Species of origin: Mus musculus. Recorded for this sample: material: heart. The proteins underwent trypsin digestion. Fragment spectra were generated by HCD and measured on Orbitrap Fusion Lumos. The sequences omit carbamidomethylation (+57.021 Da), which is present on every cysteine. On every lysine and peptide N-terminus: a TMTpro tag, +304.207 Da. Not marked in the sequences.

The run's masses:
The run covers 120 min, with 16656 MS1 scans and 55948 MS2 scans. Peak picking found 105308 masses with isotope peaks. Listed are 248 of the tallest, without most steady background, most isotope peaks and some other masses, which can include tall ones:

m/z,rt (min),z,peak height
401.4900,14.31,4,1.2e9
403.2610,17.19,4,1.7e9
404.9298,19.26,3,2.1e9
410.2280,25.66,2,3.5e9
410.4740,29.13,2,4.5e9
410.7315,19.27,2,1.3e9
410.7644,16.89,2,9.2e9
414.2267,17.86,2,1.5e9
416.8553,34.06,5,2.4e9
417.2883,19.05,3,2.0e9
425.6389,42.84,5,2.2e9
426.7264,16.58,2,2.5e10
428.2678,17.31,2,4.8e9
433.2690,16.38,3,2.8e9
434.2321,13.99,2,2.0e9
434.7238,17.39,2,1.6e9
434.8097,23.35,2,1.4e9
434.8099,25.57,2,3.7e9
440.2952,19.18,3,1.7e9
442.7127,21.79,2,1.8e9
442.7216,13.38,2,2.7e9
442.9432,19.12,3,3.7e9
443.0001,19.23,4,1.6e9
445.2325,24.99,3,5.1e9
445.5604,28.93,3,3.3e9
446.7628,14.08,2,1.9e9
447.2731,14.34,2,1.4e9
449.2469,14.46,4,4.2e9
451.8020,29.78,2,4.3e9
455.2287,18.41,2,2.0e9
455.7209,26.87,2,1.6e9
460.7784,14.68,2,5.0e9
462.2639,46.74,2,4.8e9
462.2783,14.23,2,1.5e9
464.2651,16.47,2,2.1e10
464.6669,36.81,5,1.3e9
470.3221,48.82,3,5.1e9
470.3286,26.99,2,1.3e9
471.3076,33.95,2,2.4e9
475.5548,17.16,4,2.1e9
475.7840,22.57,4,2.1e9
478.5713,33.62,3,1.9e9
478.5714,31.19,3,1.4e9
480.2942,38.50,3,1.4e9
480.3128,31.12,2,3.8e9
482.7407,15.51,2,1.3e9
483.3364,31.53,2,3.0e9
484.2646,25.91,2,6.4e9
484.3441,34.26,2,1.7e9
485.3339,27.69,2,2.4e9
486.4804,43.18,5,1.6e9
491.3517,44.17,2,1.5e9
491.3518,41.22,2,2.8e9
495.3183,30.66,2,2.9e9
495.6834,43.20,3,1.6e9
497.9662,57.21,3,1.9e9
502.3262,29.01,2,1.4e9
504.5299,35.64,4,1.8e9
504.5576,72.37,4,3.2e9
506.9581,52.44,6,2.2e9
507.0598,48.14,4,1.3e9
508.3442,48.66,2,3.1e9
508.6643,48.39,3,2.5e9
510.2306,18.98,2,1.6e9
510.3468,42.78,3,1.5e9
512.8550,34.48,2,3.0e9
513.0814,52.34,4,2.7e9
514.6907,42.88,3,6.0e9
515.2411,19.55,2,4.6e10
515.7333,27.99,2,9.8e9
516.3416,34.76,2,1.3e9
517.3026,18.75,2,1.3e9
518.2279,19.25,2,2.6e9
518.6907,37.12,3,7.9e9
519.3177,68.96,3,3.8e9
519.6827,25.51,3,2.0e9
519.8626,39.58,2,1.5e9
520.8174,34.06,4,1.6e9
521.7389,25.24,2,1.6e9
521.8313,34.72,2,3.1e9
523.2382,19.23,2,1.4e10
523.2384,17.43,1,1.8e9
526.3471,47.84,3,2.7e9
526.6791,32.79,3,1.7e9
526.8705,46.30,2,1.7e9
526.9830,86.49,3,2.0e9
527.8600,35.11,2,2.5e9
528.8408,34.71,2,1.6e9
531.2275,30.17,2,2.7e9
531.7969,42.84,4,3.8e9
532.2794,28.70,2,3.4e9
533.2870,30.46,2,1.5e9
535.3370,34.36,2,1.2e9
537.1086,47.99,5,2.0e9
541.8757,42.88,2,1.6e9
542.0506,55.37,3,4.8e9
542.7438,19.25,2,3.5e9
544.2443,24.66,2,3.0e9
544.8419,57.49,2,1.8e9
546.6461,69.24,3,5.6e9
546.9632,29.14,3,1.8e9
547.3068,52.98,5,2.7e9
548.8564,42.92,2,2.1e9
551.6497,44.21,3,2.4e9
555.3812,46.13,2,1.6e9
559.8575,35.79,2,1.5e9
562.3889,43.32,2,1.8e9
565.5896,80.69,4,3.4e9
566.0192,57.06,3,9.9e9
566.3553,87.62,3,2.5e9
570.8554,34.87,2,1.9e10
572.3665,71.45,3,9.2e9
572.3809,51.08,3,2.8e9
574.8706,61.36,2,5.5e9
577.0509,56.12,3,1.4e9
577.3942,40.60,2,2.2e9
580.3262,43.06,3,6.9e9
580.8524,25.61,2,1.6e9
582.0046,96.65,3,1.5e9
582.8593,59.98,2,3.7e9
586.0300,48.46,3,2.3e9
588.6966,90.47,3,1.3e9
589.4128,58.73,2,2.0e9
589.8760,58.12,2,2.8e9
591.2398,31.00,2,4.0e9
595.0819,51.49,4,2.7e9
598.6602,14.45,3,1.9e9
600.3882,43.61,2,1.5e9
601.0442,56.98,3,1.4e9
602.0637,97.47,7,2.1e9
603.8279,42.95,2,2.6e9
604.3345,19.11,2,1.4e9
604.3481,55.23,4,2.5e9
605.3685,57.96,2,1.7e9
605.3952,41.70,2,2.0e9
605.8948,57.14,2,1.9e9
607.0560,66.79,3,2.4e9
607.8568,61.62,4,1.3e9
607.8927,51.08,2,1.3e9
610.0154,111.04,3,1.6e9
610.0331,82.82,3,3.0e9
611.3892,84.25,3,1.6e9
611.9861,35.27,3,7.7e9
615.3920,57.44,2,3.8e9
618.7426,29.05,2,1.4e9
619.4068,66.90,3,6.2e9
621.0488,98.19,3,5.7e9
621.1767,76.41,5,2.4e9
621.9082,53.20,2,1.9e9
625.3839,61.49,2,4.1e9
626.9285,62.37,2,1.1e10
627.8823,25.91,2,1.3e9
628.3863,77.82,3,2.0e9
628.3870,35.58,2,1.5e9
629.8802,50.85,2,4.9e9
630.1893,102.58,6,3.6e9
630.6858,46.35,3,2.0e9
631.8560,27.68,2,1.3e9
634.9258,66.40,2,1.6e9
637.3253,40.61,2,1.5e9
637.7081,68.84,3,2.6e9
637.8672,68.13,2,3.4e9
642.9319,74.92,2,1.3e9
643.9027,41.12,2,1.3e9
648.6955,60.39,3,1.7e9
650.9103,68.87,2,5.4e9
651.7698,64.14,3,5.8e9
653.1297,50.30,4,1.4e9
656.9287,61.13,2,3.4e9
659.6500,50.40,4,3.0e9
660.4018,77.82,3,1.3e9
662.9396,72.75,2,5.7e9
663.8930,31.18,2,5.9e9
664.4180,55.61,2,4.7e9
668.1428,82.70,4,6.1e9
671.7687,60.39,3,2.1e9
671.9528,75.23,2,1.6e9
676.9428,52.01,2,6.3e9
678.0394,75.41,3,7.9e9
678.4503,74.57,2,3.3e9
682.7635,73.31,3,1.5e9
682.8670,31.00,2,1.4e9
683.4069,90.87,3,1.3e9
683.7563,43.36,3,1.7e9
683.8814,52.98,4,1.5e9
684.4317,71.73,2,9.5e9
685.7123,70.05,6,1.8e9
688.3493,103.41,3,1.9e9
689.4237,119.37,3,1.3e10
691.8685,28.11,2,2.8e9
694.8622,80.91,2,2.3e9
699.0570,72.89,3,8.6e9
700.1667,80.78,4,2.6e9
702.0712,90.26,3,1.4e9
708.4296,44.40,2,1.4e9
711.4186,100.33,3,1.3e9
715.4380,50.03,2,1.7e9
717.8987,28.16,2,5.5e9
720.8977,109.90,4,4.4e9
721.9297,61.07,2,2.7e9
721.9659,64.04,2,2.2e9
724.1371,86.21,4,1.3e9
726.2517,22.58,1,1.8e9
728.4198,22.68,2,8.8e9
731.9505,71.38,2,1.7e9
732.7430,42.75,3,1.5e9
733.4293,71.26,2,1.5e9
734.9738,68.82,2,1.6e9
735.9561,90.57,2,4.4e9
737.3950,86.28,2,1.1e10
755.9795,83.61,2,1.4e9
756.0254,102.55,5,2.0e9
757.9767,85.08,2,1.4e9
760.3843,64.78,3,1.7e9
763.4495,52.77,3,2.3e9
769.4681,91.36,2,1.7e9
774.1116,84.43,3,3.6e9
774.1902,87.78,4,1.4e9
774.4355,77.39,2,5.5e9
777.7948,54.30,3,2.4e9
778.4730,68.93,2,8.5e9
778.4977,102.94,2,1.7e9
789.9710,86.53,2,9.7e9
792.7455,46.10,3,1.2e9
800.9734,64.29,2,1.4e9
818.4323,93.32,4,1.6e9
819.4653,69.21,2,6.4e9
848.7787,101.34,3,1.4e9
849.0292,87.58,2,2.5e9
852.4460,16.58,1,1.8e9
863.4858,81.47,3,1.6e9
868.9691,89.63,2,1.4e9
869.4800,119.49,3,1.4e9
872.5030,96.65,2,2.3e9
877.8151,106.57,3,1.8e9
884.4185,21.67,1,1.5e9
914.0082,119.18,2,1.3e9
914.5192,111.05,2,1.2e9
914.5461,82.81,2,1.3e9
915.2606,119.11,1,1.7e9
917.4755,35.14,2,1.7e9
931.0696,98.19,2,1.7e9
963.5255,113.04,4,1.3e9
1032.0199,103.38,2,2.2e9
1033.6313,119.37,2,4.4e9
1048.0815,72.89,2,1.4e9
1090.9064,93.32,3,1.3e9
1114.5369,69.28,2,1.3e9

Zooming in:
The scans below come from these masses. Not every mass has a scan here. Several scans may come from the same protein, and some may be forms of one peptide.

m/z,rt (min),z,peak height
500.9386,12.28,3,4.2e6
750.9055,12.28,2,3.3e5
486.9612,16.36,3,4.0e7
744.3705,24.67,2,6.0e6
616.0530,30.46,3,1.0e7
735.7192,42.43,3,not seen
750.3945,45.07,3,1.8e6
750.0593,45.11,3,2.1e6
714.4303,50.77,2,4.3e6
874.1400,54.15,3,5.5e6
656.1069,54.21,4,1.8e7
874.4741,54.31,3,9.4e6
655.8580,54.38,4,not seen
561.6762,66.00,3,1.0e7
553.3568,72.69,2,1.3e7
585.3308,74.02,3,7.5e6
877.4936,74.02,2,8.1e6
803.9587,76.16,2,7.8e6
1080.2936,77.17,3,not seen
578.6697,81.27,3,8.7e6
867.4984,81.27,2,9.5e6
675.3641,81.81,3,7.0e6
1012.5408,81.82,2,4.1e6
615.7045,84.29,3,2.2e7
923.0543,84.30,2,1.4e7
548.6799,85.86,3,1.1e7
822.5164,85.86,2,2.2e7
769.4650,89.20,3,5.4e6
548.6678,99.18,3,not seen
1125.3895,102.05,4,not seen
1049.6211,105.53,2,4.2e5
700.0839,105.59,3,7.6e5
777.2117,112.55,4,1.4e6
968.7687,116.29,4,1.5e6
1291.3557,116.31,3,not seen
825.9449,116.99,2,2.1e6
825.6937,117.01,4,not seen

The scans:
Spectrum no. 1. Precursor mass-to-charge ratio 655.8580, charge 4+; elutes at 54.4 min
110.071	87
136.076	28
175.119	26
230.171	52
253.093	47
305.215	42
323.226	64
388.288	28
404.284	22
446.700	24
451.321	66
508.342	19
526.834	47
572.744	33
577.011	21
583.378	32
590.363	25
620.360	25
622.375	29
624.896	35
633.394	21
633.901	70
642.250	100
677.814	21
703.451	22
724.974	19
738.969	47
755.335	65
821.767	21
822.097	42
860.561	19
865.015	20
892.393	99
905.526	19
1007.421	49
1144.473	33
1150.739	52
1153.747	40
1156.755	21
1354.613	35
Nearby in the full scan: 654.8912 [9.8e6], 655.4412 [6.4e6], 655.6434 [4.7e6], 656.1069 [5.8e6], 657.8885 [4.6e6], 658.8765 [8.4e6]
Peptide: VTDKLTPIHDHIFCCR
Estimated probability: 99%
Ions assigned: Imm-H = 110.07 | y1 = 175.12 | internal-HD = 253.09 | whole tag = 305.22 | b1 = 404.28 | y6++ = 446.70 | b4++ = 526.83 | y8++ = 572.74 | b10+++ = 577.01 | b5++ = 583.38 | b3 = 620.36 | b6-H2O++ = 624.90 | b6++ = 633.90 | y4 = 642.25 | y10++ = 677.81 | b8++ = 738.97 | y5 = 755.34 | b10++ = 865.02 | y6 = 892.39 | y7 = 1007.42 | y8 = 1144.47 | y10 = 1354.61

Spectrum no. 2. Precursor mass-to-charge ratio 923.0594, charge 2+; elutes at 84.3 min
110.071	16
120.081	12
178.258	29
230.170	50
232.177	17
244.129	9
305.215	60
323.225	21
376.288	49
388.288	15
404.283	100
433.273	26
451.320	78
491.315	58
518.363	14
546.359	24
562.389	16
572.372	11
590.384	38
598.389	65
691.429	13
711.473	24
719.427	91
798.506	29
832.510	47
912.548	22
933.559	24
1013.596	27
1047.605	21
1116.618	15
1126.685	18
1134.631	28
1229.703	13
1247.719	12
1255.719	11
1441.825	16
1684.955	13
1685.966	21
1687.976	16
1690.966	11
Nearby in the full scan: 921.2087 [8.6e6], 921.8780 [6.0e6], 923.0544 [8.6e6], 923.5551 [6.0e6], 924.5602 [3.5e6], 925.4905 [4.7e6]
Peptide: VSVELTNSLFK
Estimated probability: 90%
Ions assigned: Imm-F = 120.08 | whole tag = 305.22 | a1 = 376.29 | b1 = 404.28 | y1 = 451.32 | b2 = 491.32 | a3 = 562.39 | b3-H2O = 572.37 | b3 = 590.38 | y2 = 598.39 | a4 = 691.43 | y3 = 711.47 | b4 = 719.43 | y4 = 798.51 | b5 = 832.51 | y5 = 912.55 | b6 = 933.56 | y6 = 1013.60 | b7 = 1047.61 | b8-H2O = 1116.62 | y7 = 1126.69 | b8 = 1134.63 | b9-H2O = 1229.70 | b9 = 1247.72 | y8 = 1255.72 | y10 = 1441.83

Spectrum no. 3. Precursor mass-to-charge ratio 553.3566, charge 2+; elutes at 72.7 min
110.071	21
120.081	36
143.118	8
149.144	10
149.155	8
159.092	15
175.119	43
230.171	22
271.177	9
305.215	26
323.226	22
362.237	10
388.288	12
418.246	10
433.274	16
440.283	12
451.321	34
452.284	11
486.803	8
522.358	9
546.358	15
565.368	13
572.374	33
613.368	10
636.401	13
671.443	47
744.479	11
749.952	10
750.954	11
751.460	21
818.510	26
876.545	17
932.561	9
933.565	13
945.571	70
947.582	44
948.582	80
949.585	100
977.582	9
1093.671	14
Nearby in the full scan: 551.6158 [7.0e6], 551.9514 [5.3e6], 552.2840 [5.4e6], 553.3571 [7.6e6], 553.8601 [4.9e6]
Peptide: GPLVFLR
Estimated probability: 75%
Runners-up: anything else 25%
Ions assigned: Imm-F = 120.08 | y1 = 175.12 | y2-NH3 = 271.18 | whole tag = 305.22 | b1 = 362.24 | y3-NH3 = 418.25 | b3 = 572.37 | b4 = 671.44 | y6 = 744.48 | b5 = 818.51

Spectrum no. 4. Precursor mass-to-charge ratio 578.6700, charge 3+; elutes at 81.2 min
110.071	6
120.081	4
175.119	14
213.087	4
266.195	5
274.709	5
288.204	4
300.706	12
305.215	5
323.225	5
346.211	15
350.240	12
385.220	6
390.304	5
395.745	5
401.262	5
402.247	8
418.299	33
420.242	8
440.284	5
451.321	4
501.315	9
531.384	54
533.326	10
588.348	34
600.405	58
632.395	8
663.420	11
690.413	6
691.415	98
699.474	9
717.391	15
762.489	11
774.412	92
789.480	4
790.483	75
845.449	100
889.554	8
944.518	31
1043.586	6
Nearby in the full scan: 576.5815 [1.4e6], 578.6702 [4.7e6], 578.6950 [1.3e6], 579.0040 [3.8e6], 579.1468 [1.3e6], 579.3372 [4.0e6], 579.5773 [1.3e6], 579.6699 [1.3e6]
Peptide: LLCVVAGESVNIR
Estimated probability: 99%
Ions assigned: y1 = 175.12 | y2 = 288.20 | whole tag = 305.22 | y3-NH3 = 385.22 | a1 = 390.30 | y3 = 402.25 | b1 = 418.30 | y4 = 501.32 | b2 = 531.38 | y5 = 588.35 | a3 = 663.42 | b3 = 691.42 | y6 = 717.39 | a4 = 762.49 | y7 = 774.41 | b4 = 790.48 | y8 = 845.45 | b5 = 889.55 | y9 = 944.52 | y10 = 1043.59

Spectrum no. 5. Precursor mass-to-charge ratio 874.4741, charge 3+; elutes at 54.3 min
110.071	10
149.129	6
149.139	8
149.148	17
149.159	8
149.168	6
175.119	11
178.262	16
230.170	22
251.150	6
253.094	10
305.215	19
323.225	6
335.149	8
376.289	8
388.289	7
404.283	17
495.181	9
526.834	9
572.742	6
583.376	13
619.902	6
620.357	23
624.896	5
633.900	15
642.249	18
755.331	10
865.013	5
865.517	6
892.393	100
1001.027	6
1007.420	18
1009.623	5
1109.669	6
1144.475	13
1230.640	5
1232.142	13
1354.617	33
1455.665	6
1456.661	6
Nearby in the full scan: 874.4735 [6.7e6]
Peptide: VTDKLTPIHDHIFCCR selected as M+1
Estimated probability: 99%
Ions assigned: Imm-H = 110.07 | y1 = 175.12 | internal-IH = 251.15 | internal-HD = 253.09 | whole tag = 305.22 | y2 = 335.15 | a1 = 376.29 | b1 = 404.28 | y3 = 495.18 | b4++ = 526.83 | y8++ = 572.74 | b5++ = 583.38 | b3 = 620.36 | b6-H2O++ = 624.90 | b6++ = 633.90 | y4 = 642.25 | y5 = 755.33 | b10++ = 865.01 | b10++ 13C = 865.52 | y6 = 892.39 | y13++ = 1001.03 | y7 = 1007.42 | y8 = 1144.48 | y10 = 1354.62 | y11 = 1455.67 | y11 13C = 1456.66

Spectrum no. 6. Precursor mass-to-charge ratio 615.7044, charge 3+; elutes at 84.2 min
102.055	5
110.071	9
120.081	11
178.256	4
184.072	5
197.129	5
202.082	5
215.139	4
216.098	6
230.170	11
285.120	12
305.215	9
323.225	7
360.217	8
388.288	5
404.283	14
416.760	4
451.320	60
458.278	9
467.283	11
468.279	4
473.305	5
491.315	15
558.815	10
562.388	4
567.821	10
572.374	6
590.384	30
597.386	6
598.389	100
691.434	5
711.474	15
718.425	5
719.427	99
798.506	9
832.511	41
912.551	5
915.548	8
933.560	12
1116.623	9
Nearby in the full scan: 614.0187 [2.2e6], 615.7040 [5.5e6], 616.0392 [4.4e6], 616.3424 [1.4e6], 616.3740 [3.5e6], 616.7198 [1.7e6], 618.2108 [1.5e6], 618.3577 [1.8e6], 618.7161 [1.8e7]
Same neutral mass as scan 2, in a different charge state and at about the same time. Shared peaks include scan 2's b4, b5, b6, y1, y2, y3, y4 and y5.
Peptide: VSVELTNSLFK
Estimated probability: 99%
Ions assigned: Imm-E = 102.06 | Imm-F = 120.08 | internal-NS-H2O = 184.07 | internal-LT-H2O = 197.13 | internal-NS = 202.08 | internal-LT = 215.14 | internal-TN = 216.10 | whole tag = 305.22 | b1 = 404.28 | y1 = 451.32 | b2-H2O = 473.31 | b2 = 491.32 | a3 = 562.39 | b3-H2O = 572.37 | b3 = 590.38 | y2 = 598.39 | a4 = 691.43 | y3 = 711.47 | b4 = 719.43 | y4 = 798.51 | b5 = 832.51 | y5 = 912.55 | b6-H2O = 915.55 | b6 = 933.56 | b8-H2O = 1116.62

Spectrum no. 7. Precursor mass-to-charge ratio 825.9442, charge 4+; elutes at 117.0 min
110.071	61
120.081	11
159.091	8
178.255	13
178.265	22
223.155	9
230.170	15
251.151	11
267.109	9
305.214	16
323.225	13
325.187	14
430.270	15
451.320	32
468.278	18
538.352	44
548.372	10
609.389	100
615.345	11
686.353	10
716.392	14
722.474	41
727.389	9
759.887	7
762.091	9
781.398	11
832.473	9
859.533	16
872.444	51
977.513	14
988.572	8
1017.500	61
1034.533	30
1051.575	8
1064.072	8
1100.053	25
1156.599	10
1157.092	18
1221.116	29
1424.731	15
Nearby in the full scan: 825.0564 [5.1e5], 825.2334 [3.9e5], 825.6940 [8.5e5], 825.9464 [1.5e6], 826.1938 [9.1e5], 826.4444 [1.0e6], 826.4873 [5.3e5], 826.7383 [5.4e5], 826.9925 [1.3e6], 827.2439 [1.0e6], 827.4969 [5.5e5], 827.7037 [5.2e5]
Peptide: YFTWDPTRFPQPLNMLEHLASK selected as M+1
Estimated probability: 99%
Ions assigned: Imm-H = 110.07 | Imm-F = 120.08 | Imm-W = 159.09 | internal-HL-CO = 223.16 | internal-HL = 251.15 | internal-EH = 267.11 | whole tag = 305.21 | internal-PLN = 325.19 | y5++ = 430.27 | y1 = 451.32 | b1 = 468.28 | y2 = 538.35 | y3 = 609.39 | b2 = 615.35 | b8++ = 686.35 | b3 = 716.39 | y4 = 722.47 | internal-PTRFPQ = 727.39 | b9++ = 759.89 | y5 = 859.53 | b11++ = 872.44 | b13++ = 977.51 | y6 = 988.57 | b5 = 1017.50 | b14++ = 1034.53 | b15++ = 1100.05 | b16++ = 1156.60 | b16++ 13C = 1157.09 | b17++ = 1221.12

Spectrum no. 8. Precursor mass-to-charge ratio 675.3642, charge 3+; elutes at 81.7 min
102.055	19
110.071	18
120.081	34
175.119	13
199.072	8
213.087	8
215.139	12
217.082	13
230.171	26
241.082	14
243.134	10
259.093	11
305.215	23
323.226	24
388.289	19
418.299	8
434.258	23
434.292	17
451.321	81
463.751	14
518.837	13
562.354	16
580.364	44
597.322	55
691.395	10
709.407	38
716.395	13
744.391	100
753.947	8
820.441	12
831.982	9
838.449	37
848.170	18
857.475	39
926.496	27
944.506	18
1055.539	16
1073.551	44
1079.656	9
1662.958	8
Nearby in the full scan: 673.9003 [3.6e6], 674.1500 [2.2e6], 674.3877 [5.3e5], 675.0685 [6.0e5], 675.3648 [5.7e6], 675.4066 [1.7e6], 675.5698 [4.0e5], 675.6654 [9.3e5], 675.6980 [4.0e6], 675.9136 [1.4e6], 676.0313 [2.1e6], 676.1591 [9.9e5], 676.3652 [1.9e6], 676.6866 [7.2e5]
Peptide: EYFLSEIEEEK
Estimated probability: 99%
Ions assigned: Imm-E = 102.06 | Imm-F = 120.08 | internal-SE-H2O = 199.07 | internal-EI-CO = 215.14 | internal-SE = 217.08 | internal-EE-H2O = 241.08 | internal-EI = 243.13 | internal-EE = 259.09 | whole tag = 305.22 | b1 = 434.26 | y1-NH3 = 434.29 | y1 = 451.32 | y2-H2O = 562.35 | y2 = 580.36 | b2 = 597.32 | y3-H2O = 691.40 | y3 = 709.41 | a3 = 716.40 | b3 = 744.39 | y4-H2O = 820.44 | y4 = 838.45 | b4 = 857.48 | b5-H2O = 926.50 | b5 = 944.51 | b6-H2O = 1055.54 | b6 = 1073.55

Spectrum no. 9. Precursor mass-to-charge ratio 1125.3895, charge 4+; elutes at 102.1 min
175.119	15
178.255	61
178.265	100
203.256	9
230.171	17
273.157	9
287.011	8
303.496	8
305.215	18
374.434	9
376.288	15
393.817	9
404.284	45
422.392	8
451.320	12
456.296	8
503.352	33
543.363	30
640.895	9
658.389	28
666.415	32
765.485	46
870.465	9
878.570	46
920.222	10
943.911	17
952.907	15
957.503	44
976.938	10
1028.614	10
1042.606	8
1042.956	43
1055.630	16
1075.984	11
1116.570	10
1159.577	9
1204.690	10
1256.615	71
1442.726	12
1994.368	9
Peptide: VVYVLPMLTIKEDKGTGVVTSVPSDSPDDLAALR
Estimated probability: 90%
Ions assigned: y1 = 175.12 | whole tag = 305.22 | a1 = 376.29 | b1 = 404.28 | b2 = 503.35 | y5 = 543.36 | y6 = 658.39 | b3 = 666.42 | b4 = 765.49 | y8 = 870.47 | b5 = 878.57 | b18+++ = 952.91 | y9 = 957.50 | b13++ = 1055.63 | y12 = 1256.62 | y14 = 1442.73

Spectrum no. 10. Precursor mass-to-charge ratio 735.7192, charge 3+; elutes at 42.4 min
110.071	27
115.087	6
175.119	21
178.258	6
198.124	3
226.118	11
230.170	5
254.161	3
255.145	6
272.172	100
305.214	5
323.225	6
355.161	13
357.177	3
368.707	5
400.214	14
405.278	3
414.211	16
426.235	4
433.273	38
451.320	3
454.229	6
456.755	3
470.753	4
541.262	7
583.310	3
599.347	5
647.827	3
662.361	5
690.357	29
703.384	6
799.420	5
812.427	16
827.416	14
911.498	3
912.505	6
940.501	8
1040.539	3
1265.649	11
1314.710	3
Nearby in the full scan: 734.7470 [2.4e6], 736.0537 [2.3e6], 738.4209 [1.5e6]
Peptide: QPCHLPQEVPSIQDPR
Estimated probability: 99%
Ions assigned: Imm-H = 110.07 | y1 = 175.12 | internal-PQ-CO = 198.12 | internal-PQ = 226.12 | y2-H2O = 254.16 | y2-NH3 = 255.15 | y2 = 272.17 | whole tag = 305.21 | internal-PQE = 355.16 | internal-QEV = 357.18 | a1 = 405.28 | b4++ = 414.21 | internal-PSIQ = 426.24 | b1 = 433.27 | internal-PQEV = 454.23 | b5++ = 470.75 | internal-PSIQD = 541.26 | b7++ = 583.31 | b8++ = 647.83 | a3 = 662.36 | b3 = 690.36 | a4 = 799.42 | y7 = 812.43 | b4 = 827.42 | y8 = 911.50 | a5 = 912.51 | b5 = 940.50 | y9 = 1040.54 | y11 = 1265.65

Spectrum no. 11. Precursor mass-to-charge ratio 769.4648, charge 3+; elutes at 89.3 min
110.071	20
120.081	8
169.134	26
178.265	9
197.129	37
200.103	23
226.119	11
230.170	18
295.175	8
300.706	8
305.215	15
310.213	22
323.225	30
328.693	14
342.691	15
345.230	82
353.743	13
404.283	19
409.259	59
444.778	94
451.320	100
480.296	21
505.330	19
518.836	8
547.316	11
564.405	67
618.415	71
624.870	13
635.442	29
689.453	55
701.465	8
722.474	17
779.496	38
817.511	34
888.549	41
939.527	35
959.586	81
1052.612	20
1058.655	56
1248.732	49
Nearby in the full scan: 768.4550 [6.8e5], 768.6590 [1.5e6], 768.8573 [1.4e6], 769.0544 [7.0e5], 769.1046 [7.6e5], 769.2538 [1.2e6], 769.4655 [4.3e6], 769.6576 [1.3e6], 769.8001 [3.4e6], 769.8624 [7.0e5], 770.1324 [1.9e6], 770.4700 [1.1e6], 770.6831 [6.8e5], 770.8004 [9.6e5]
Peptide: VTLAQAAVPVLCGSALK
Estimated probability: 99%
Ions assigned: internal-VP-CO = 169.13 | internal-VP = 197.13 | internal-AQ = 200.10 | whole tag = 305.22 | internal-PVL = 310.21 | b1 = 404.28 | y1 = 451.32 | b2 = 505.33 | y2 = 564.41 | b3 = 618.42 | y9++ = 624.87 | y3 = 635.44 | b4 = 689.45 | y4 = 722.47 | y5 = 779.50 | b5 = 817.51 | b6 = 888.55 | y6 = 939.53 | b7 = 959.59 | y7 = 1052.61 | b8 = 1058.66 | y9 = 1248.73

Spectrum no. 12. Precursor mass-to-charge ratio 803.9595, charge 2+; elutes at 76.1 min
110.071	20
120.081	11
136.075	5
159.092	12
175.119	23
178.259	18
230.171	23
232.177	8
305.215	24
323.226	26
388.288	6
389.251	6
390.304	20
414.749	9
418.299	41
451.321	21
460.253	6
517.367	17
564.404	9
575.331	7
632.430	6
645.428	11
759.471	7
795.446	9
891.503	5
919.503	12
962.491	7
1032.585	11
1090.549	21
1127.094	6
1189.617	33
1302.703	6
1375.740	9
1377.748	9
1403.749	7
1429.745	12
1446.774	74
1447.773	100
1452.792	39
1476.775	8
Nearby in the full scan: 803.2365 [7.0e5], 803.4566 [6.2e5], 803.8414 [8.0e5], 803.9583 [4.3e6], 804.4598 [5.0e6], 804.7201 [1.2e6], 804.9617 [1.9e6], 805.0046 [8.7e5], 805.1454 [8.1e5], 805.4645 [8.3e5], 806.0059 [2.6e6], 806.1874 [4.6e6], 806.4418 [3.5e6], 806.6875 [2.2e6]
Peptide: LVQNCLWTLR
Estimated probability: 99%
Ions assigned: Imm-W = 159.09 | y1 = 175.12 | whole tag = 305.22 | y3 = 389.25 | a1 = 390.30 | b1 = 418.30 | b2 = 517.37 | y4 = 575.33 | b3 = 645.43 | b4 = 759.47 | p-NH3++ = 795.45 | a5 = 891.50 | b5 = 919.50 | y7 = 962.49 | b6 = 1032.59 | y8 = 1090.55 | y9 = 1189.62

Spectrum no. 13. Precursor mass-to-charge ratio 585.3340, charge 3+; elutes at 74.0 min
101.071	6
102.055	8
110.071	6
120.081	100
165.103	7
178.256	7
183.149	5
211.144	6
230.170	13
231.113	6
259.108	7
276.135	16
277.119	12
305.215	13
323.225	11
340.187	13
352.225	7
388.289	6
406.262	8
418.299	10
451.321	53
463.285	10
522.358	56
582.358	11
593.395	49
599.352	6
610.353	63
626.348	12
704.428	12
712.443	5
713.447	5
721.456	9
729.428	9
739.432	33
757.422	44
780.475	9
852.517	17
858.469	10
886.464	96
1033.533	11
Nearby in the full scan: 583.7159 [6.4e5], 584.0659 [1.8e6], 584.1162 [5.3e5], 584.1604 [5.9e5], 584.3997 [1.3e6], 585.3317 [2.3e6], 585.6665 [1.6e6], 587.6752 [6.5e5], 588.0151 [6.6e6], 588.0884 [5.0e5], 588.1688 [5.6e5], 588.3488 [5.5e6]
Peptide: TGFFEFQAAK
Estimated probability: 99%
Ions assigned: Imm-Q = 101.07 | Imm-E = 102.06 | Imm-F = 120.08 | internal-FE-H2O = 259.11 | internal-FQ = 276.14 | internal-FE = 277.12 | whole tag = 305.22 | b1 = 406.26 | y1 = 451.32 | b2 = 463.29 | y2 = 522.36 | a3 = 582.36 | y3 = 593.40 | b3 = 610.35 | y4-NH3 = 704.43 | y4 = 721.46 | a4 = 729.43 | b4 = 757.42 | a5 = 858.47 | b5 = 886.46 | b6 = 1033.53

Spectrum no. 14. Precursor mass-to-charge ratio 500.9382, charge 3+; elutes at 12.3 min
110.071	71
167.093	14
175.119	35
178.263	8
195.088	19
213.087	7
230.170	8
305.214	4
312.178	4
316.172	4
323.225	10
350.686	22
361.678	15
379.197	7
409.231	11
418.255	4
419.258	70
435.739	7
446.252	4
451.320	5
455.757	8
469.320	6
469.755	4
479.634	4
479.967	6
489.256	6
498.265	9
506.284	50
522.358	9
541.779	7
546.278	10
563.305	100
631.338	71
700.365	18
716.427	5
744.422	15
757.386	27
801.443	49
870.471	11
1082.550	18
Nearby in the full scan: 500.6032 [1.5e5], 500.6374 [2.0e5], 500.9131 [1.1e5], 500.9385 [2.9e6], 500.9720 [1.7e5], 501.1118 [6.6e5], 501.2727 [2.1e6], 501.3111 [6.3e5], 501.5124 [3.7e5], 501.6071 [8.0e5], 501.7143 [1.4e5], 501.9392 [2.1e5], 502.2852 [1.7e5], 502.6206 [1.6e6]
Peptide: NPDLGHGPPHR
Estimated probability: 99%
Ions assigned: Imm-H = 110.07 | internal-GH-CO = 167.09 | y1 = 175.12 | internal-GH = 195.09 | internal-PD = 213.09 | whole tag = 305.21 | y2 = 312.18 | y6++ = 350.69 | y7++ = 379.20 | y3 = 409.23 | b1 = 419.26 | y8++ = 435.74 | b6++ = 469.76 | y4-NH3 = 489.26 | b7++ = 498.27 | y4 = 506.28 | y10++ = 541.78 | y5-NH3 = 546.28 | y5 = 563.31 | b3 = 631.34 | y6 = 700.37 | a4 = 716.43 | b4 = 744.42 | y7 = 757.39 | b5 = 801.44 | y8 = 870.47 | y10 = 1082.55

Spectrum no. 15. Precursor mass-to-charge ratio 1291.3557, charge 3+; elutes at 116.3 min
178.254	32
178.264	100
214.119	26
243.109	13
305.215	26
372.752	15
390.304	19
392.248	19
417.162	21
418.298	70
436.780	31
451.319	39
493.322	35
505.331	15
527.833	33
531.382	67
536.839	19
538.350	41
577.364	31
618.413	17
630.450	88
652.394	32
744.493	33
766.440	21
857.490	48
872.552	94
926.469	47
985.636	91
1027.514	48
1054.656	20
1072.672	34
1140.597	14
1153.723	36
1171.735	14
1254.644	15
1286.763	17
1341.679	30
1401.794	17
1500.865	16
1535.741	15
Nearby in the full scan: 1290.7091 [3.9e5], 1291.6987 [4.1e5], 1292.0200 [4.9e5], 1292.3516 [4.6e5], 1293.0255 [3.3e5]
Peptide: ILVNQLSVDDVNVLTCATGTLSNLTCNNSK
Estimated probability: 99%
Ions assigned: internal-VN = 214.12 | internal-NQ = 243.11 | whole tag = 305.22 | a1 = 390.30 | internal-SVDD = 417.16 | b1 = 418.30 | y1 = 451.32 | b2 = 531.38 | y2 = 538.35 | b3 = 630.45 | y3 = 652.39 | b4 = 744.49 | y4 = 766.44 | b5 = 872.55 | y5 = 926.47 | b6 = 985.64 | y6 = 1027.51 | b7-H2O = 1054.66 | b7 = 1072.67 | y7 = 1140.60 | b8-H2O = 1153.72 | b8 = 1171.74 | y8 = 1254.64 | b9 = 1286.76 | y9 = 1341.68 | b10 = 1401.79 | b11 = 1500.87

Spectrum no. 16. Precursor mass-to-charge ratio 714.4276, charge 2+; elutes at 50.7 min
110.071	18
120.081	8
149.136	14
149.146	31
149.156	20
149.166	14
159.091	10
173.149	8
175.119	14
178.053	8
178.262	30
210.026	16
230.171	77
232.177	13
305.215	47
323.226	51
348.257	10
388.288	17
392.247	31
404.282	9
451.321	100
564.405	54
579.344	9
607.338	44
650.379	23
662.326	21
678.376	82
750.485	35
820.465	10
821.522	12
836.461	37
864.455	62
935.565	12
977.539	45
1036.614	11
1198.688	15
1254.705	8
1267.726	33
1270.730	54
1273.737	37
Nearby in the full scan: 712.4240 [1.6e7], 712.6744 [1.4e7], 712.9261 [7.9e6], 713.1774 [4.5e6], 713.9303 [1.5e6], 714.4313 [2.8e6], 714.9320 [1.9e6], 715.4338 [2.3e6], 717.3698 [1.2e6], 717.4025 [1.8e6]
Peptide: STNAWLK
Estimated probability: 99%
Ions assigned: Imm-W = 159.09 | whole tag = 305.22 | b1 = 392.25 | y1 = 451.32 | y2 = 564.41 | a3 = 579.34 | b3 = 607.34 | a4 = 650.38 | b4 = 678.38 | y3 = 750.49 | y4 = 821.52 | a5 = 836.46 | b5 = 864.46 | y5 = 935.57 | b6 = 977.54 | y6 = 1036.61

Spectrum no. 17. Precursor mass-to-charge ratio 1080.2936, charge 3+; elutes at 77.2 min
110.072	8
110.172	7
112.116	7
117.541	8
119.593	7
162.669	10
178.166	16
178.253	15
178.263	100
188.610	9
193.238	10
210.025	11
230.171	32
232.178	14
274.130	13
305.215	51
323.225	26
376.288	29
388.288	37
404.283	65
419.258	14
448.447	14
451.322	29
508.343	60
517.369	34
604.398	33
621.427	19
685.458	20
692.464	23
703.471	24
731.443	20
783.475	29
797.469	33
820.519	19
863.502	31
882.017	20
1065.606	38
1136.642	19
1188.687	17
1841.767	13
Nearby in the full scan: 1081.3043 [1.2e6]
Peptide: VLSVCPSNKPAIVEAGGMQALGK
Estimated probability: 99%
Ions assigned: whole tag = 305.22 | a1 = 376.29 | b1 = 404.28 | y1 = 451.32 | y2 = 508.34 | b2 = 517.37 | b3 = 604.40 | y3 = 621.43 | b4-H2O = 685.46 | y4 = 692.46 | b4 = 703.47 | internal-PSNK = 731.44 | b9++ = 797.47 | y5 = 820.52 | b5 = 863.50 | y8 = 1065.61 | y9 = 1136.64 | y18++ = 1188.69

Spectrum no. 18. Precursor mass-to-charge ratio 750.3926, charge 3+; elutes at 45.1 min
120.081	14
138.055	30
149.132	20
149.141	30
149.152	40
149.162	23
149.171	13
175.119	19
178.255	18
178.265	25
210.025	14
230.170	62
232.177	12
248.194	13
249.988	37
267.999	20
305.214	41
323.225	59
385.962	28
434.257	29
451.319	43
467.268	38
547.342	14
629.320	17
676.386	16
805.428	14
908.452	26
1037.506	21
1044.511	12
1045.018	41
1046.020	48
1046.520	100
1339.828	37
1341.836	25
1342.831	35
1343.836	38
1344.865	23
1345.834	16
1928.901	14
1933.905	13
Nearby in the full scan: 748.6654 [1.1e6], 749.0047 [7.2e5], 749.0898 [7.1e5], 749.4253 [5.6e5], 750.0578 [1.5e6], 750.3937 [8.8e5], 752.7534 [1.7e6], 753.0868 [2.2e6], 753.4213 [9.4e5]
Peptide: ELEEETNAFNCRK selected as M+1
Estimated probability: 75%
Runners-up: anything else 25%
Ions assigned: Imm-F = 120.08 | whole tag = 305.21 | b1 = 434.26 | y1 = 451.32 | b2 = 547.34 | b3 = 676.39 | b4 = 805.43

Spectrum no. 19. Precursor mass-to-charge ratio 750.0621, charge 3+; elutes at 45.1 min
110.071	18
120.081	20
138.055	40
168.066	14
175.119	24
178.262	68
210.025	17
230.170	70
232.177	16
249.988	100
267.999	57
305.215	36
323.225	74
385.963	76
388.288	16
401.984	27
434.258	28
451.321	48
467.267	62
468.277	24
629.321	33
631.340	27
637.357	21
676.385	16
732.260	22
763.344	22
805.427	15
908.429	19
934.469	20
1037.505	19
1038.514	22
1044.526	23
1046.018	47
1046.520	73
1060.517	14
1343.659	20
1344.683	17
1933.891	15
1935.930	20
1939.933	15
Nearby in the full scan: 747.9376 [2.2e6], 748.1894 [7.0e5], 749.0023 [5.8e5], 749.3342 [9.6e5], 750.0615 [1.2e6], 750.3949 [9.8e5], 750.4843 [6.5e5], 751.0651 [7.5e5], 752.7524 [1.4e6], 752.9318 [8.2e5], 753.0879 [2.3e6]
Peptide: ELEEETNAFNCRK
Estimated probability: 90%
Ions assigned: Imm-F = 120.08 | whole tag = 305.22 | b1 = 434.26 | y1 = 451.32 | b3 = 676.39 | b4 = 805.43 | b5 = 934.47

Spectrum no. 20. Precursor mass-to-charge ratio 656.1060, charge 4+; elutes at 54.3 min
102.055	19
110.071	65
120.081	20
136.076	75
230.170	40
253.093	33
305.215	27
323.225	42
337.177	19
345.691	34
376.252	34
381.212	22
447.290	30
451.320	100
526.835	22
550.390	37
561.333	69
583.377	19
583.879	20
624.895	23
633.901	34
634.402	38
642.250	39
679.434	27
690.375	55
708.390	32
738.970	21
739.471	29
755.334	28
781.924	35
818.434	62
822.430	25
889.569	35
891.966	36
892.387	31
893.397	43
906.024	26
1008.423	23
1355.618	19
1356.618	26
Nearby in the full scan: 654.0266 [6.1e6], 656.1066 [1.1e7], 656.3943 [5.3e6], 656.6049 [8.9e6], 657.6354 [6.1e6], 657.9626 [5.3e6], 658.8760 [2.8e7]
Peptide: VTDKLTPIHDHIFCCR selected as M+1
Estimated probability: 90%
Ions assigned: Imm-H = 110.07 | Imm-F = 120.08 | whole tag = 305.22 | b4++ = 526.84 | b5++ = 583.38 | b5++ 13C = 583.88 | b6-H2O++ = 624.90 | b6++ = 633.90 | b6++ 13C = 634.40 | y4 = 642.25 | b8++ = 738.97 | b8++ 13C = 739.47 | y5 = 755.33 | y6 = 892.39 | y6 13C = 893.40

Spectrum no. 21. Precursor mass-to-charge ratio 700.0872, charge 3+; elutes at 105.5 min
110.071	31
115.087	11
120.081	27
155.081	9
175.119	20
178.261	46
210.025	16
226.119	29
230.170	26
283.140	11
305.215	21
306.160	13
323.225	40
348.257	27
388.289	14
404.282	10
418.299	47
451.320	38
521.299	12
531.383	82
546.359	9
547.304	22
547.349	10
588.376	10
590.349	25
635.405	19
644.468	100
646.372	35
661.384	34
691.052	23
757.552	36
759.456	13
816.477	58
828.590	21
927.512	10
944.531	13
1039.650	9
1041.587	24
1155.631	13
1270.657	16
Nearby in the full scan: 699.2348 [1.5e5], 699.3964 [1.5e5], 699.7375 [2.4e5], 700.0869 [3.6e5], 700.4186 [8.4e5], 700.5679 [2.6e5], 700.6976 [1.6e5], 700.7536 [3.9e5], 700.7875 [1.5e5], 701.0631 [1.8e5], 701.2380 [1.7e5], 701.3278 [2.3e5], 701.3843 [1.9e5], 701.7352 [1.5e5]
Peptide: LIILAN(+0.98)GGPQGLVQIMR
Estimated probability: 98%
Ions assigned: internal-GP = 155.08 | y1 = 175.12 | internal-PQ = 226.12 | internal-GPQ = 283.14 | whole tag = 305.22 | y2 = 306.16 | b1 = 418.30 | y9++ = 521.30 | b2 = 531.38 | y4 = 547.30 | b3 = 644.47 | y5 = 646.37 | b4 = 757.55 | y6 = 759.46 | y7 = 816.48 | b5 = 828.59 | y8-NH3 = 927.51 | y8 = 944.53 | b8-H2O = 1039.65 | y9 = 1041.59 | y11 = 1155.63 | y12 = 1270.66

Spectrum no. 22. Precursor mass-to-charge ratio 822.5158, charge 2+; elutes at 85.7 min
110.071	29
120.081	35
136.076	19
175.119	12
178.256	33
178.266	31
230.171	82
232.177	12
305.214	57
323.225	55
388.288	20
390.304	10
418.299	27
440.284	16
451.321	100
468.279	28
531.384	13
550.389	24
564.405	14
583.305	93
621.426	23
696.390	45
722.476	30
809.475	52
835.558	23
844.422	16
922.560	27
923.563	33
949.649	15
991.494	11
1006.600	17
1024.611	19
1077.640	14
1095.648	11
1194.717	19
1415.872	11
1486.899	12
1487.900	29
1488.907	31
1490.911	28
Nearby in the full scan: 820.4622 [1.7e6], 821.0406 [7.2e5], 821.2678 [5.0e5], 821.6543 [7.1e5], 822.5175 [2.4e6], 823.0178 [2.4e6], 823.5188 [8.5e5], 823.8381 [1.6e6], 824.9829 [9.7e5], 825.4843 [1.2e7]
Peptide: YDILLTAVK
Estimated probability: 99%
Ions assigned: Imm-Y = 136.08 | whole tag = 305.21 | a1 = 440.28 | y1 = 451.32 | b1 = 468.28 | y2 = 550.39 | b2 = 583.31 | y3 = 621.43 | b3 = 696.39 | y4 = 722.48 | b4 = 809.48 | y5 = 835.56 | b5 = 922.56

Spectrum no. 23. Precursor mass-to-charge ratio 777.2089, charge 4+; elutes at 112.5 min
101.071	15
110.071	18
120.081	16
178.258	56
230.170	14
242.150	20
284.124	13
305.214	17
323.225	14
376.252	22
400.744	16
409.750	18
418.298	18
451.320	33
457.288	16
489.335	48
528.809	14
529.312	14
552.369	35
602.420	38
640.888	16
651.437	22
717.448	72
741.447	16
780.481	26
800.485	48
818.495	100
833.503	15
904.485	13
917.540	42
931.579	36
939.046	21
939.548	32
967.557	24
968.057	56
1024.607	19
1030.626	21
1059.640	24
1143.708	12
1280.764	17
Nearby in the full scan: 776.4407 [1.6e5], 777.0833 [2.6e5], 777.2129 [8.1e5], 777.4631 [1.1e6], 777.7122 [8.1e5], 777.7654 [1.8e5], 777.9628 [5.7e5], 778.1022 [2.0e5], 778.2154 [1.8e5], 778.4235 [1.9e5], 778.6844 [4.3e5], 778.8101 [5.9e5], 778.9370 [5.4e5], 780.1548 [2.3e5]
Peptide: ALLDTLQLGPDALTVHLIHEVTK
Estimated probability: 99%
Ions assigned: Imm-Q = 101.07 | Imm-H = 110.07 | internal-LQ = 242.15 | internal-PDA = 284.12 | whole tag = 305.21 | b1 = 376.25 | y1 = 451.32 | b2 = 489.34 | y2 = 552.37 | b3 = 602.42 | y8++ = 640.89 | y3 = 651.44 | b4 = 717.45 | y4 = 780.48 | b5-H2O = 800.49 | b5 = 818.50 | y5 = 917.54 | b6 = 931.58 | y14++ = 939.05 | y14++ 13C = 939.55 | y15++ = 967.56 | y6 = 1030.63 | b7 = 1059.64 | y7 = 1143.71 | y8 = 1280.76

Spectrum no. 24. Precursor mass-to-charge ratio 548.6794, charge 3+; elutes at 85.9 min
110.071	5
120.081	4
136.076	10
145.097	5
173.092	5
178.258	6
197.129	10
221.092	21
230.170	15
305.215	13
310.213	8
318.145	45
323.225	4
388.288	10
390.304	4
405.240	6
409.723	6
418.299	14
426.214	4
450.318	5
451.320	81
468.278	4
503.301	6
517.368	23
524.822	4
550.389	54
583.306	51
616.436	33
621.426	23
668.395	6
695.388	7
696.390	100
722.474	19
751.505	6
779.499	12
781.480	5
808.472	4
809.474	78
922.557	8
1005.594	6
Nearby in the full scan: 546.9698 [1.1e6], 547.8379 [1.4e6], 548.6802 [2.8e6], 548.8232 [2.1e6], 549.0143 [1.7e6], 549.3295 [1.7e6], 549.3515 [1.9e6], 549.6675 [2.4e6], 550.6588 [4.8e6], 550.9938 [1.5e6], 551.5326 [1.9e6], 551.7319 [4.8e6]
The same neutral mass as scan 22, at another charge and at about the same time. The peaks in common include scan 22's b2, b3, b4, b5, y1, y2, y3 and y4.
Peptide: YDILLTAVK
Estimated probability: 99%
Ions assigned: Imm-Y = 136.08 | internal-TA-CO = 145.10 | internal-TA = 173.09 | whole tag = 305.22 | y1 = 451.32 | b1 = 468.28 | y2 = 550.39 | b2 = 583.31 | y3 = 621.43 | a3 = 668.40 | b3 = 696.39 | y4 = 722.47 | a4 = 781.48 | b4 = 809.47 | b5 = 922.56 | b6-H2O = 1005.59

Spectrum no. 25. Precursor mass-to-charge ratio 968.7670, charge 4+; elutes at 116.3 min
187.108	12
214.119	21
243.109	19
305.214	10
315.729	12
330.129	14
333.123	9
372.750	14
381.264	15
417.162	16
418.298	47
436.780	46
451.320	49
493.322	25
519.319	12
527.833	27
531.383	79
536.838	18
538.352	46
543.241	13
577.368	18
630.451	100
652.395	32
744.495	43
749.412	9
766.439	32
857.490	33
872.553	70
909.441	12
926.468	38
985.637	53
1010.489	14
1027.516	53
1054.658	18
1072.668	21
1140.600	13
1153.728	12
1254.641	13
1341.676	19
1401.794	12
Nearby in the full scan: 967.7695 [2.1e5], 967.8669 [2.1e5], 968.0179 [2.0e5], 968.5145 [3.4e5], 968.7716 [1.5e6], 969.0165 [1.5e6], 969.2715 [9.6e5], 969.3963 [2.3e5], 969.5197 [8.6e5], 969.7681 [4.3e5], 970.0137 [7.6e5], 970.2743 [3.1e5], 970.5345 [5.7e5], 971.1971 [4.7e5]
The same neutral mass as scan 15, in a different charge state and at about the same time. The peaks in common include scan 15's y2, y3, y4, y5, y6, y7, y8 and y9.
Peptide: ILVNQLSVDDVNVLTCATGTLSNLTCNNSK
Estimated probability: 99%
Ions assigned: internal-SV = 187.11 | internal-VN = 214.12 | internal-NQ = 243.11 | whole tag = 305.21 | internal-VDD = 330.13 | internal-TCA = 333.12 | internal-SVDD = 417.16 | b1 = 418.30 | y1 = 451.32 | b2 = 531.38 | y2 = 538.35 | b3 = 630.45 | y3 = 652.40 | b4 = 744.50 | y4-NH3 = 749.41 | y4 = 766.44 | b5 = 872.55 | y5-NH3 = 909.44 | y5 = 926.47 | b6 = 985.64 | y6-NH3 = 1010.49 | y6 = 1027.52 | b7-H2O = 1054.66 | b7 = 1072.67 | y7 = 1140.60 | b8-H2O = 1153.73 | y8 = 1254.64 | y9 = 1341.68 | b10 = 1401.79

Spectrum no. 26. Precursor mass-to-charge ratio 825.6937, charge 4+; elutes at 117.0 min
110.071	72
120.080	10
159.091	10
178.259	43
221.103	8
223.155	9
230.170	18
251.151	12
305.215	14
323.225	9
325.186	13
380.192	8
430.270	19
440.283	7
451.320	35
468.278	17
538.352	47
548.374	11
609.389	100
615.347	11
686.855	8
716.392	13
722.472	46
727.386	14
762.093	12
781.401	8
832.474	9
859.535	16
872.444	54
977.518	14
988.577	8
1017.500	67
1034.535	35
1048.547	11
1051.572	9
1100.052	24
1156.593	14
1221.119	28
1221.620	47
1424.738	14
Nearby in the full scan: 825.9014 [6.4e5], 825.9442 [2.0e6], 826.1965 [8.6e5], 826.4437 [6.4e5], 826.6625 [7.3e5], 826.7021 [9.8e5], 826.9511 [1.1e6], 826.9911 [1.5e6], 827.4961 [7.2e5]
Peptide: YFTWDPTRFPQPLNMLEHLASK
Estimated probability: 99%
Ions assigned: Imm-H = 110.07 | Imm-F = 120.08 | Imm-W = 159.09 | internal-HL-CO = 223.16 | internal-HL = 251.15 | whole tag = 305.22 | internal-PLN = 325.19 | internal-LEH = 380.19 | y5++ = 430.27 | a1 = 440.28 | y1 = 451.32 | b1 = 468.28 | y2 = 538.35 | y3 = 609.39 | b2 = 615.35 | b3 = 716.39 | y4 = 722.47 | internal-PTRFPQ = 727.39 | y5 = 859.54 | b11++ = 872.44 | b13++ = 977.52 | y6 = 988.58 | b5 = 1017.50 | b14++ = 1034.54 | b15++ = 1100.05 | b16++ = 1156.59 | b17++ = 1221.12 | b17++ 13C = 1221.62

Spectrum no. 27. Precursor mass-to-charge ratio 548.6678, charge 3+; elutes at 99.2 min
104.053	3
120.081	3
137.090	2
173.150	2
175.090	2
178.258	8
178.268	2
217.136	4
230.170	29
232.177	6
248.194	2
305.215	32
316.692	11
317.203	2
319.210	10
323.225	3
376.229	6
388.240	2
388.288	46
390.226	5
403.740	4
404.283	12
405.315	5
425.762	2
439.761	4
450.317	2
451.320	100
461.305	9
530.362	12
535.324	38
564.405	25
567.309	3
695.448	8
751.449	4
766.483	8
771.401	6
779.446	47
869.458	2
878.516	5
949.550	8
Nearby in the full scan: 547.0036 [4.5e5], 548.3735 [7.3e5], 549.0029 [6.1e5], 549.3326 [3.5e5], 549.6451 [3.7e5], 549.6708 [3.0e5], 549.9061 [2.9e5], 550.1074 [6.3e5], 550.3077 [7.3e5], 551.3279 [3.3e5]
Peptide: VMPFVAMIK
Estimated probability: 99%
Ions assigned: Imm-M = 104.05 | Imm-F = 120.08 | whole tag = 305.22 | b1 = 404.28 | y1 = 451.32 | b2 = 535.32 | y2 = 564.41 | y3 = 695.45 | a4 = 751.45 | y4 = 766.48 | b4 = 779.45 | b5 = 878.52 | b6 = 949.55

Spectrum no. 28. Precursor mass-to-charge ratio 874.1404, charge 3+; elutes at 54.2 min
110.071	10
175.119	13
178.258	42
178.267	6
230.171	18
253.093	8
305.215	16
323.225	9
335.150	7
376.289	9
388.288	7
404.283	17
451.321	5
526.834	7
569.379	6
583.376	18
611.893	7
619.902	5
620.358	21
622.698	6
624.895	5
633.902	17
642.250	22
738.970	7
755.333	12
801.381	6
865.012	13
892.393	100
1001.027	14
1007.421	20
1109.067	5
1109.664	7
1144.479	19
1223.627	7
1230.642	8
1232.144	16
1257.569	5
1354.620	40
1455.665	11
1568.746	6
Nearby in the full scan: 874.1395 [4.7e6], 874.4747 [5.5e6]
The same neutral mass as scan 1, at another charge and at about the same time. Recurring here: scan 1's b10++, y1, y4, y5, y6, y7, y8 and y10.
Peptide: VTDKLTPIHDHIFCCR
Estimated probability: 99%
Ions assigned: Imm-H = 110.07 | y1 = 175.12 | internal-HD = 253.09 | whole tag = 305.22 | y2 = 335.15 | a1 = 376.29 | b1 = 404.28 | b4++ = 526.83 | b5++ = 583.38 | b3 = 620.36 | b6-H2O++ = 624.90 | b6++ = 633.90 | y4 = 642.25 | b8++ = 738.97 | y5 = 755.33 | b10++ = 865.01 | y6 = 892.39 | y13++ = 1001.03 | y7 = 1007.42 | y15++ = 1109.07 | y8 = 1144.48 | y9 = 1257.57 | y10 = 1354.62 | y11 = 1455.67 | y12 = 1568.75

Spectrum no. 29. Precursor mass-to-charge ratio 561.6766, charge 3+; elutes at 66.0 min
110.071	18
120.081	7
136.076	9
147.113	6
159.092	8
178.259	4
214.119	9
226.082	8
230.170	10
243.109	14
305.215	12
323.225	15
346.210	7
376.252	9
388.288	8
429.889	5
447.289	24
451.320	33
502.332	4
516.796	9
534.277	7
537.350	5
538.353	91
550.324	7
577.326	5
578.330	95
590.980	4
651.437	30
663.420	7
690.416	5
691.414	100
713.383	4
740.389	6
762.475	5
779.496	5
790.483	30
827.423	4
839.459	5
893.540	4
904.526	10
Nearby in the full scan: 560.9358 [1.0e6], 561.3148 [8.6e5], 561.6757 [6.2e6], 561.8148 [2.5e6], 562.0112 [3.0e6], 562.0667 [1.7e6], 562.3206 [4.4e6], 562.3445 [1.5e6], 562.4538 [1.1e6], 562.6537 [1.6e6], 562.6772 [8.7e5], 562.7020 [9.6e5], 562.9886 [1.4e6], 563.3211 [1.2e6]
Peptide: AAMIVNQLSK
Estimated probability: 99%
Ions assigned: internal-VN = 214.12 | internal-NQ = 243.11 | whole tag = 305.22 | b1 = 376.25 | b2 = 447.29 | y1 = 451.32 | y2 = 538.35 | b3 = 578.33 | y3 = 651.44 | a4 = 663.42 | b4 = 691.41 | y4-NH3 = 762.48 | y4 = 779.50 | b5 = 790.48 | y5 = 893.54 | b6 = 904.53

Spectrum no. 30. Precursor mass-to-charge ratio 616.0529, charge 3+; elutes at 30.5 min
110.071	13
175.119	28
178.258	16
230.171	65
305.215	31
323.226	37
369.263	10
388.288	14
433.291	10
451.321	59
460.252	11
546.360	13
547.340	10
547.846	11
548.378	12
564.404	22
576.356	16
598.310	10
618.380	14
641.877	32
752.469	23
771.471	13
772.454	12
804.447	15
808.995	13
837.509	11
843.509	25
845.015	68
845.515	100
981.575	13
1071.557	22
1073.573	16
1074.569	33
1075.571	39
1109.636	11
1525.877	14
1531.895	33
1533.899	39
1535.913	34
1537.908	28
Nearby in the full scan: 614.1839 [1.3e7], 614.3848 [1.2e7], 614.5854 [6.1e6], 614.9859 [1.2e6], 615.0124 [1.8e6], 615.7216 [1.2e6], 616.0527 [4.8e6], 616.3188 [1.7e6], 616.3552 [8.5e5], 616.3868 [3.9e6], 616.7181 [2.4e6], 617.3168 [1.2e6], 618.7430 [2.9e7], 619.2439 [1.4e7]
Peptide: KQTQGMIK
Estimated probability: 99%
Ions assigned: whole tag = 305.22 | b1++ = 369.26 | b2++ = 433.29 | y1 = 451.32 | b4++ = 547.85 | y2 = 564.40 | b5++ = 576.36 | b6++ = 641.88 | y4 = 752.47 | y6 = 981.58 | y7 = 1109.64

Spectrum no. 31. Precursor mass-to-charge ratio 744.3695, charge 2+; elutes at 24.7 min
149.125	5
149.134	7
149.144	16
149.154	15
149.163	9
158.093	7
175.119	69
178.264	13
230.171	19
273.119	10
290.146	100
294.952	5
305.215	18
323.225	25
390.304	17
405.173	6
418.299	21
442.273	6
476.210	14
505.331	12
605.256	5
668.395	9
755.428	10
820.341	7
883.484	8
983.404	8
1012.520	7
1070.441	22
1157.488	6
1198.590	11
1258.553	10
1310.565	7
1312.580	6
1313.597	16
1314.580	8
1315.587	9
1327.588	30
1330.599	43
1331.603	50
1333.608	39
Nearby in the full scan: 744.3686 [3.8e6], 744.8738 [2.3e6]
Peptide: ISYSQEADDR
Estimated probability: 99%
Ions assigned: y1-NH3 = 158.09 | y1 = 175.12 | y2-NH3 = 273.12 | y2 = 290.15 | whole tag = 305.22 | a1 = 390.30 | y3 = 405.17 | b1 = 418.30 | y4 = 476.21 | b2 = 505.33 | y5 = 605.26 | b3 = 668.40 | b4 = 755.43 | y7 = 820.34 | b5 = 883.48 | y8 = 983.40 | b6 = 1012.52 | y9 = 1070.44 | b8 = 1198.59

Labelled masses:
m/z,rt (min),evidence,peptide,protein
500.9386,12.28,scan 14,NPDLGHGPPHR,Papln
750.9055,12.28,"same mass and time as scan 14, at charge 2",NPDLGHGPPHR,Papln
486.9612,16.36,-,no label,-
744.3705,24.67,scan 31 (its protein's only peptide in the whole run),ISYSQEADDR,Agps (rests on one peptide)
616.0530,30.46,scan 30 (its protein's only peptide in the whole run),KQTQGMIK,Serpina3n (rests on one peptide)
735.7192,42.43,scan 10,QPCHLPQEVPSIQDPR,Papln
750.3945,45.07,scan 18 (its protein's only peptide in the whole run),ELEEETNAFNCRK selected as M+1 (uncertain),"Septin8, if the peptide is right (rests on one peptide)"
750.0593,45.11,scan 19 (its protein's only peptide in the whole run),ELEEETNAFNCRK,Septin8 (rests on one peptide)
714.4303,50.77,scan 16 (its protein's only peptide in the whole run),STNAWLK,Pvr (rests on one peptide)
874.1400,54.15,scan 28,VTDKLTPIHDHIFCCR,Psmb6
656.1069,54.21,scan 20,VTDKLTPIHDHIFCCR selected as M+1,Psmb6
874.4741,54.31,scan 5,VTDKLTPIHDHIFCCR selected as M+1,Psmb6
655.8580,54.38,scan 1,VTDKLTPIHDHIFCCR,Psmb6
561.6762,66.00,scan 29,AAMIVNQLSK,Jup
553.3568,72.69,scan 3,GPLVFLR (uncertain),"Gfm2, if the peptide is right"
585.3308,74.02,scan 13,TGFFEFQAAK,Lars1
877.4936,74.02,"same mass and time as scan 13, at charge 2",TGFFEFQAAK,Lars1
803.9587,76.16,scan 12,LVQNCLWTLR,Jup (or a close relative)
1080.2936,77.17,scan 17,VLSVCPSNKPAIVEAGGMQALGK,Jup
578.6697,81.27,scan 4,LLCVVAGESVNIR,Papln
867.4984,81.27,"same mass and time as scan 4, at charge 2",LLCVVAGESVNIR,Papln
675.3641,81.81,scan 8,EYFLSEIEEEK,Klhl41
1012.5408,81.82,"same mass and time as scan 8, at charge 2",EYFLSEIEEEK,Klhl41
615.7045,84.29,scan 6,VSVELTNSLFK,Jup
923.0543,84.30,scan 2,VSVELTNSLFK,Jup
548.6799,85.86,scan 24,YDILLTAVK,Metap2
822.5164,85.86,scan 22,YDILLTAVK,Metap2
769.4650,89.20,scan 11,VTLAQAAVPVLCGSALK,Gfm2
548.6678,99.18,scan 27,VMPFVAMIK,Lars1
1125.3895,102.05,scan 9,VVYVLPMLTIKEDKGTGVVTSVPSDSPDDLAALR,Lars1
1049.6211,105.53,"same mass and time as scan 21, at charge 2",LIILAN(+0.98)GGPQGLVQIMR,Jup
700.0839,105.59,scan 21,LIILAN(+0.98)GGPQGLVQIMR,Jup
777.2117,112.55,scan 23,ALLDTLQLGPDALTVHLIHEVTK,Ganab
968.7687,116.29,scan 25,ILVNQLSVDDVNVLTCATGTLSNLTCNNSK,Jup
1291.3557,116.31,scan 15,ILVNQLSVDDVNVLTCATGTLSNLTCNNSK,Jup
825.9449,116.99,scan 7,YFTWDPTRFPQPLNMLEHLASK selected as M+1,Ganab
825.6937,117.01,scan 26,YFTWDPTRFPQPLNMLEHLASK,Ganab

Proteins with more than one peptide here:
- Scans 2, 6, 12, 15, 17, 21, 25 and 29: 6 peptides of Junction plakoglobin (Jup, Q02257). These scans cover residues 162-171, 304-320, 337-359, 368-377, 395-424 and 664-674 of its 745 residues. 1 of the peptides could also come from a close relative.
- Scans 4, 10 and 14: 3 peptides of Papilin (Papln, Q9EPX2). These scans cover residues 537-552, 1010-1020 and 1152-1164 of its 1280 residues.
- Scans 7, 23 and 26: 2 peptides of Neutral alpha-glucosidase AB (Ganab, Q8BHN3). These scans cover residues 62-84 and 438-459 of its 944 residues.
- Scans 9, 13 and 27: 3 peptides of Leucine--tRNA ligase, cytoplasmic (Lars1, Q8BMJ2). These scans cover residues 373-406, 825-834 and 991-999 of its 1178 residues.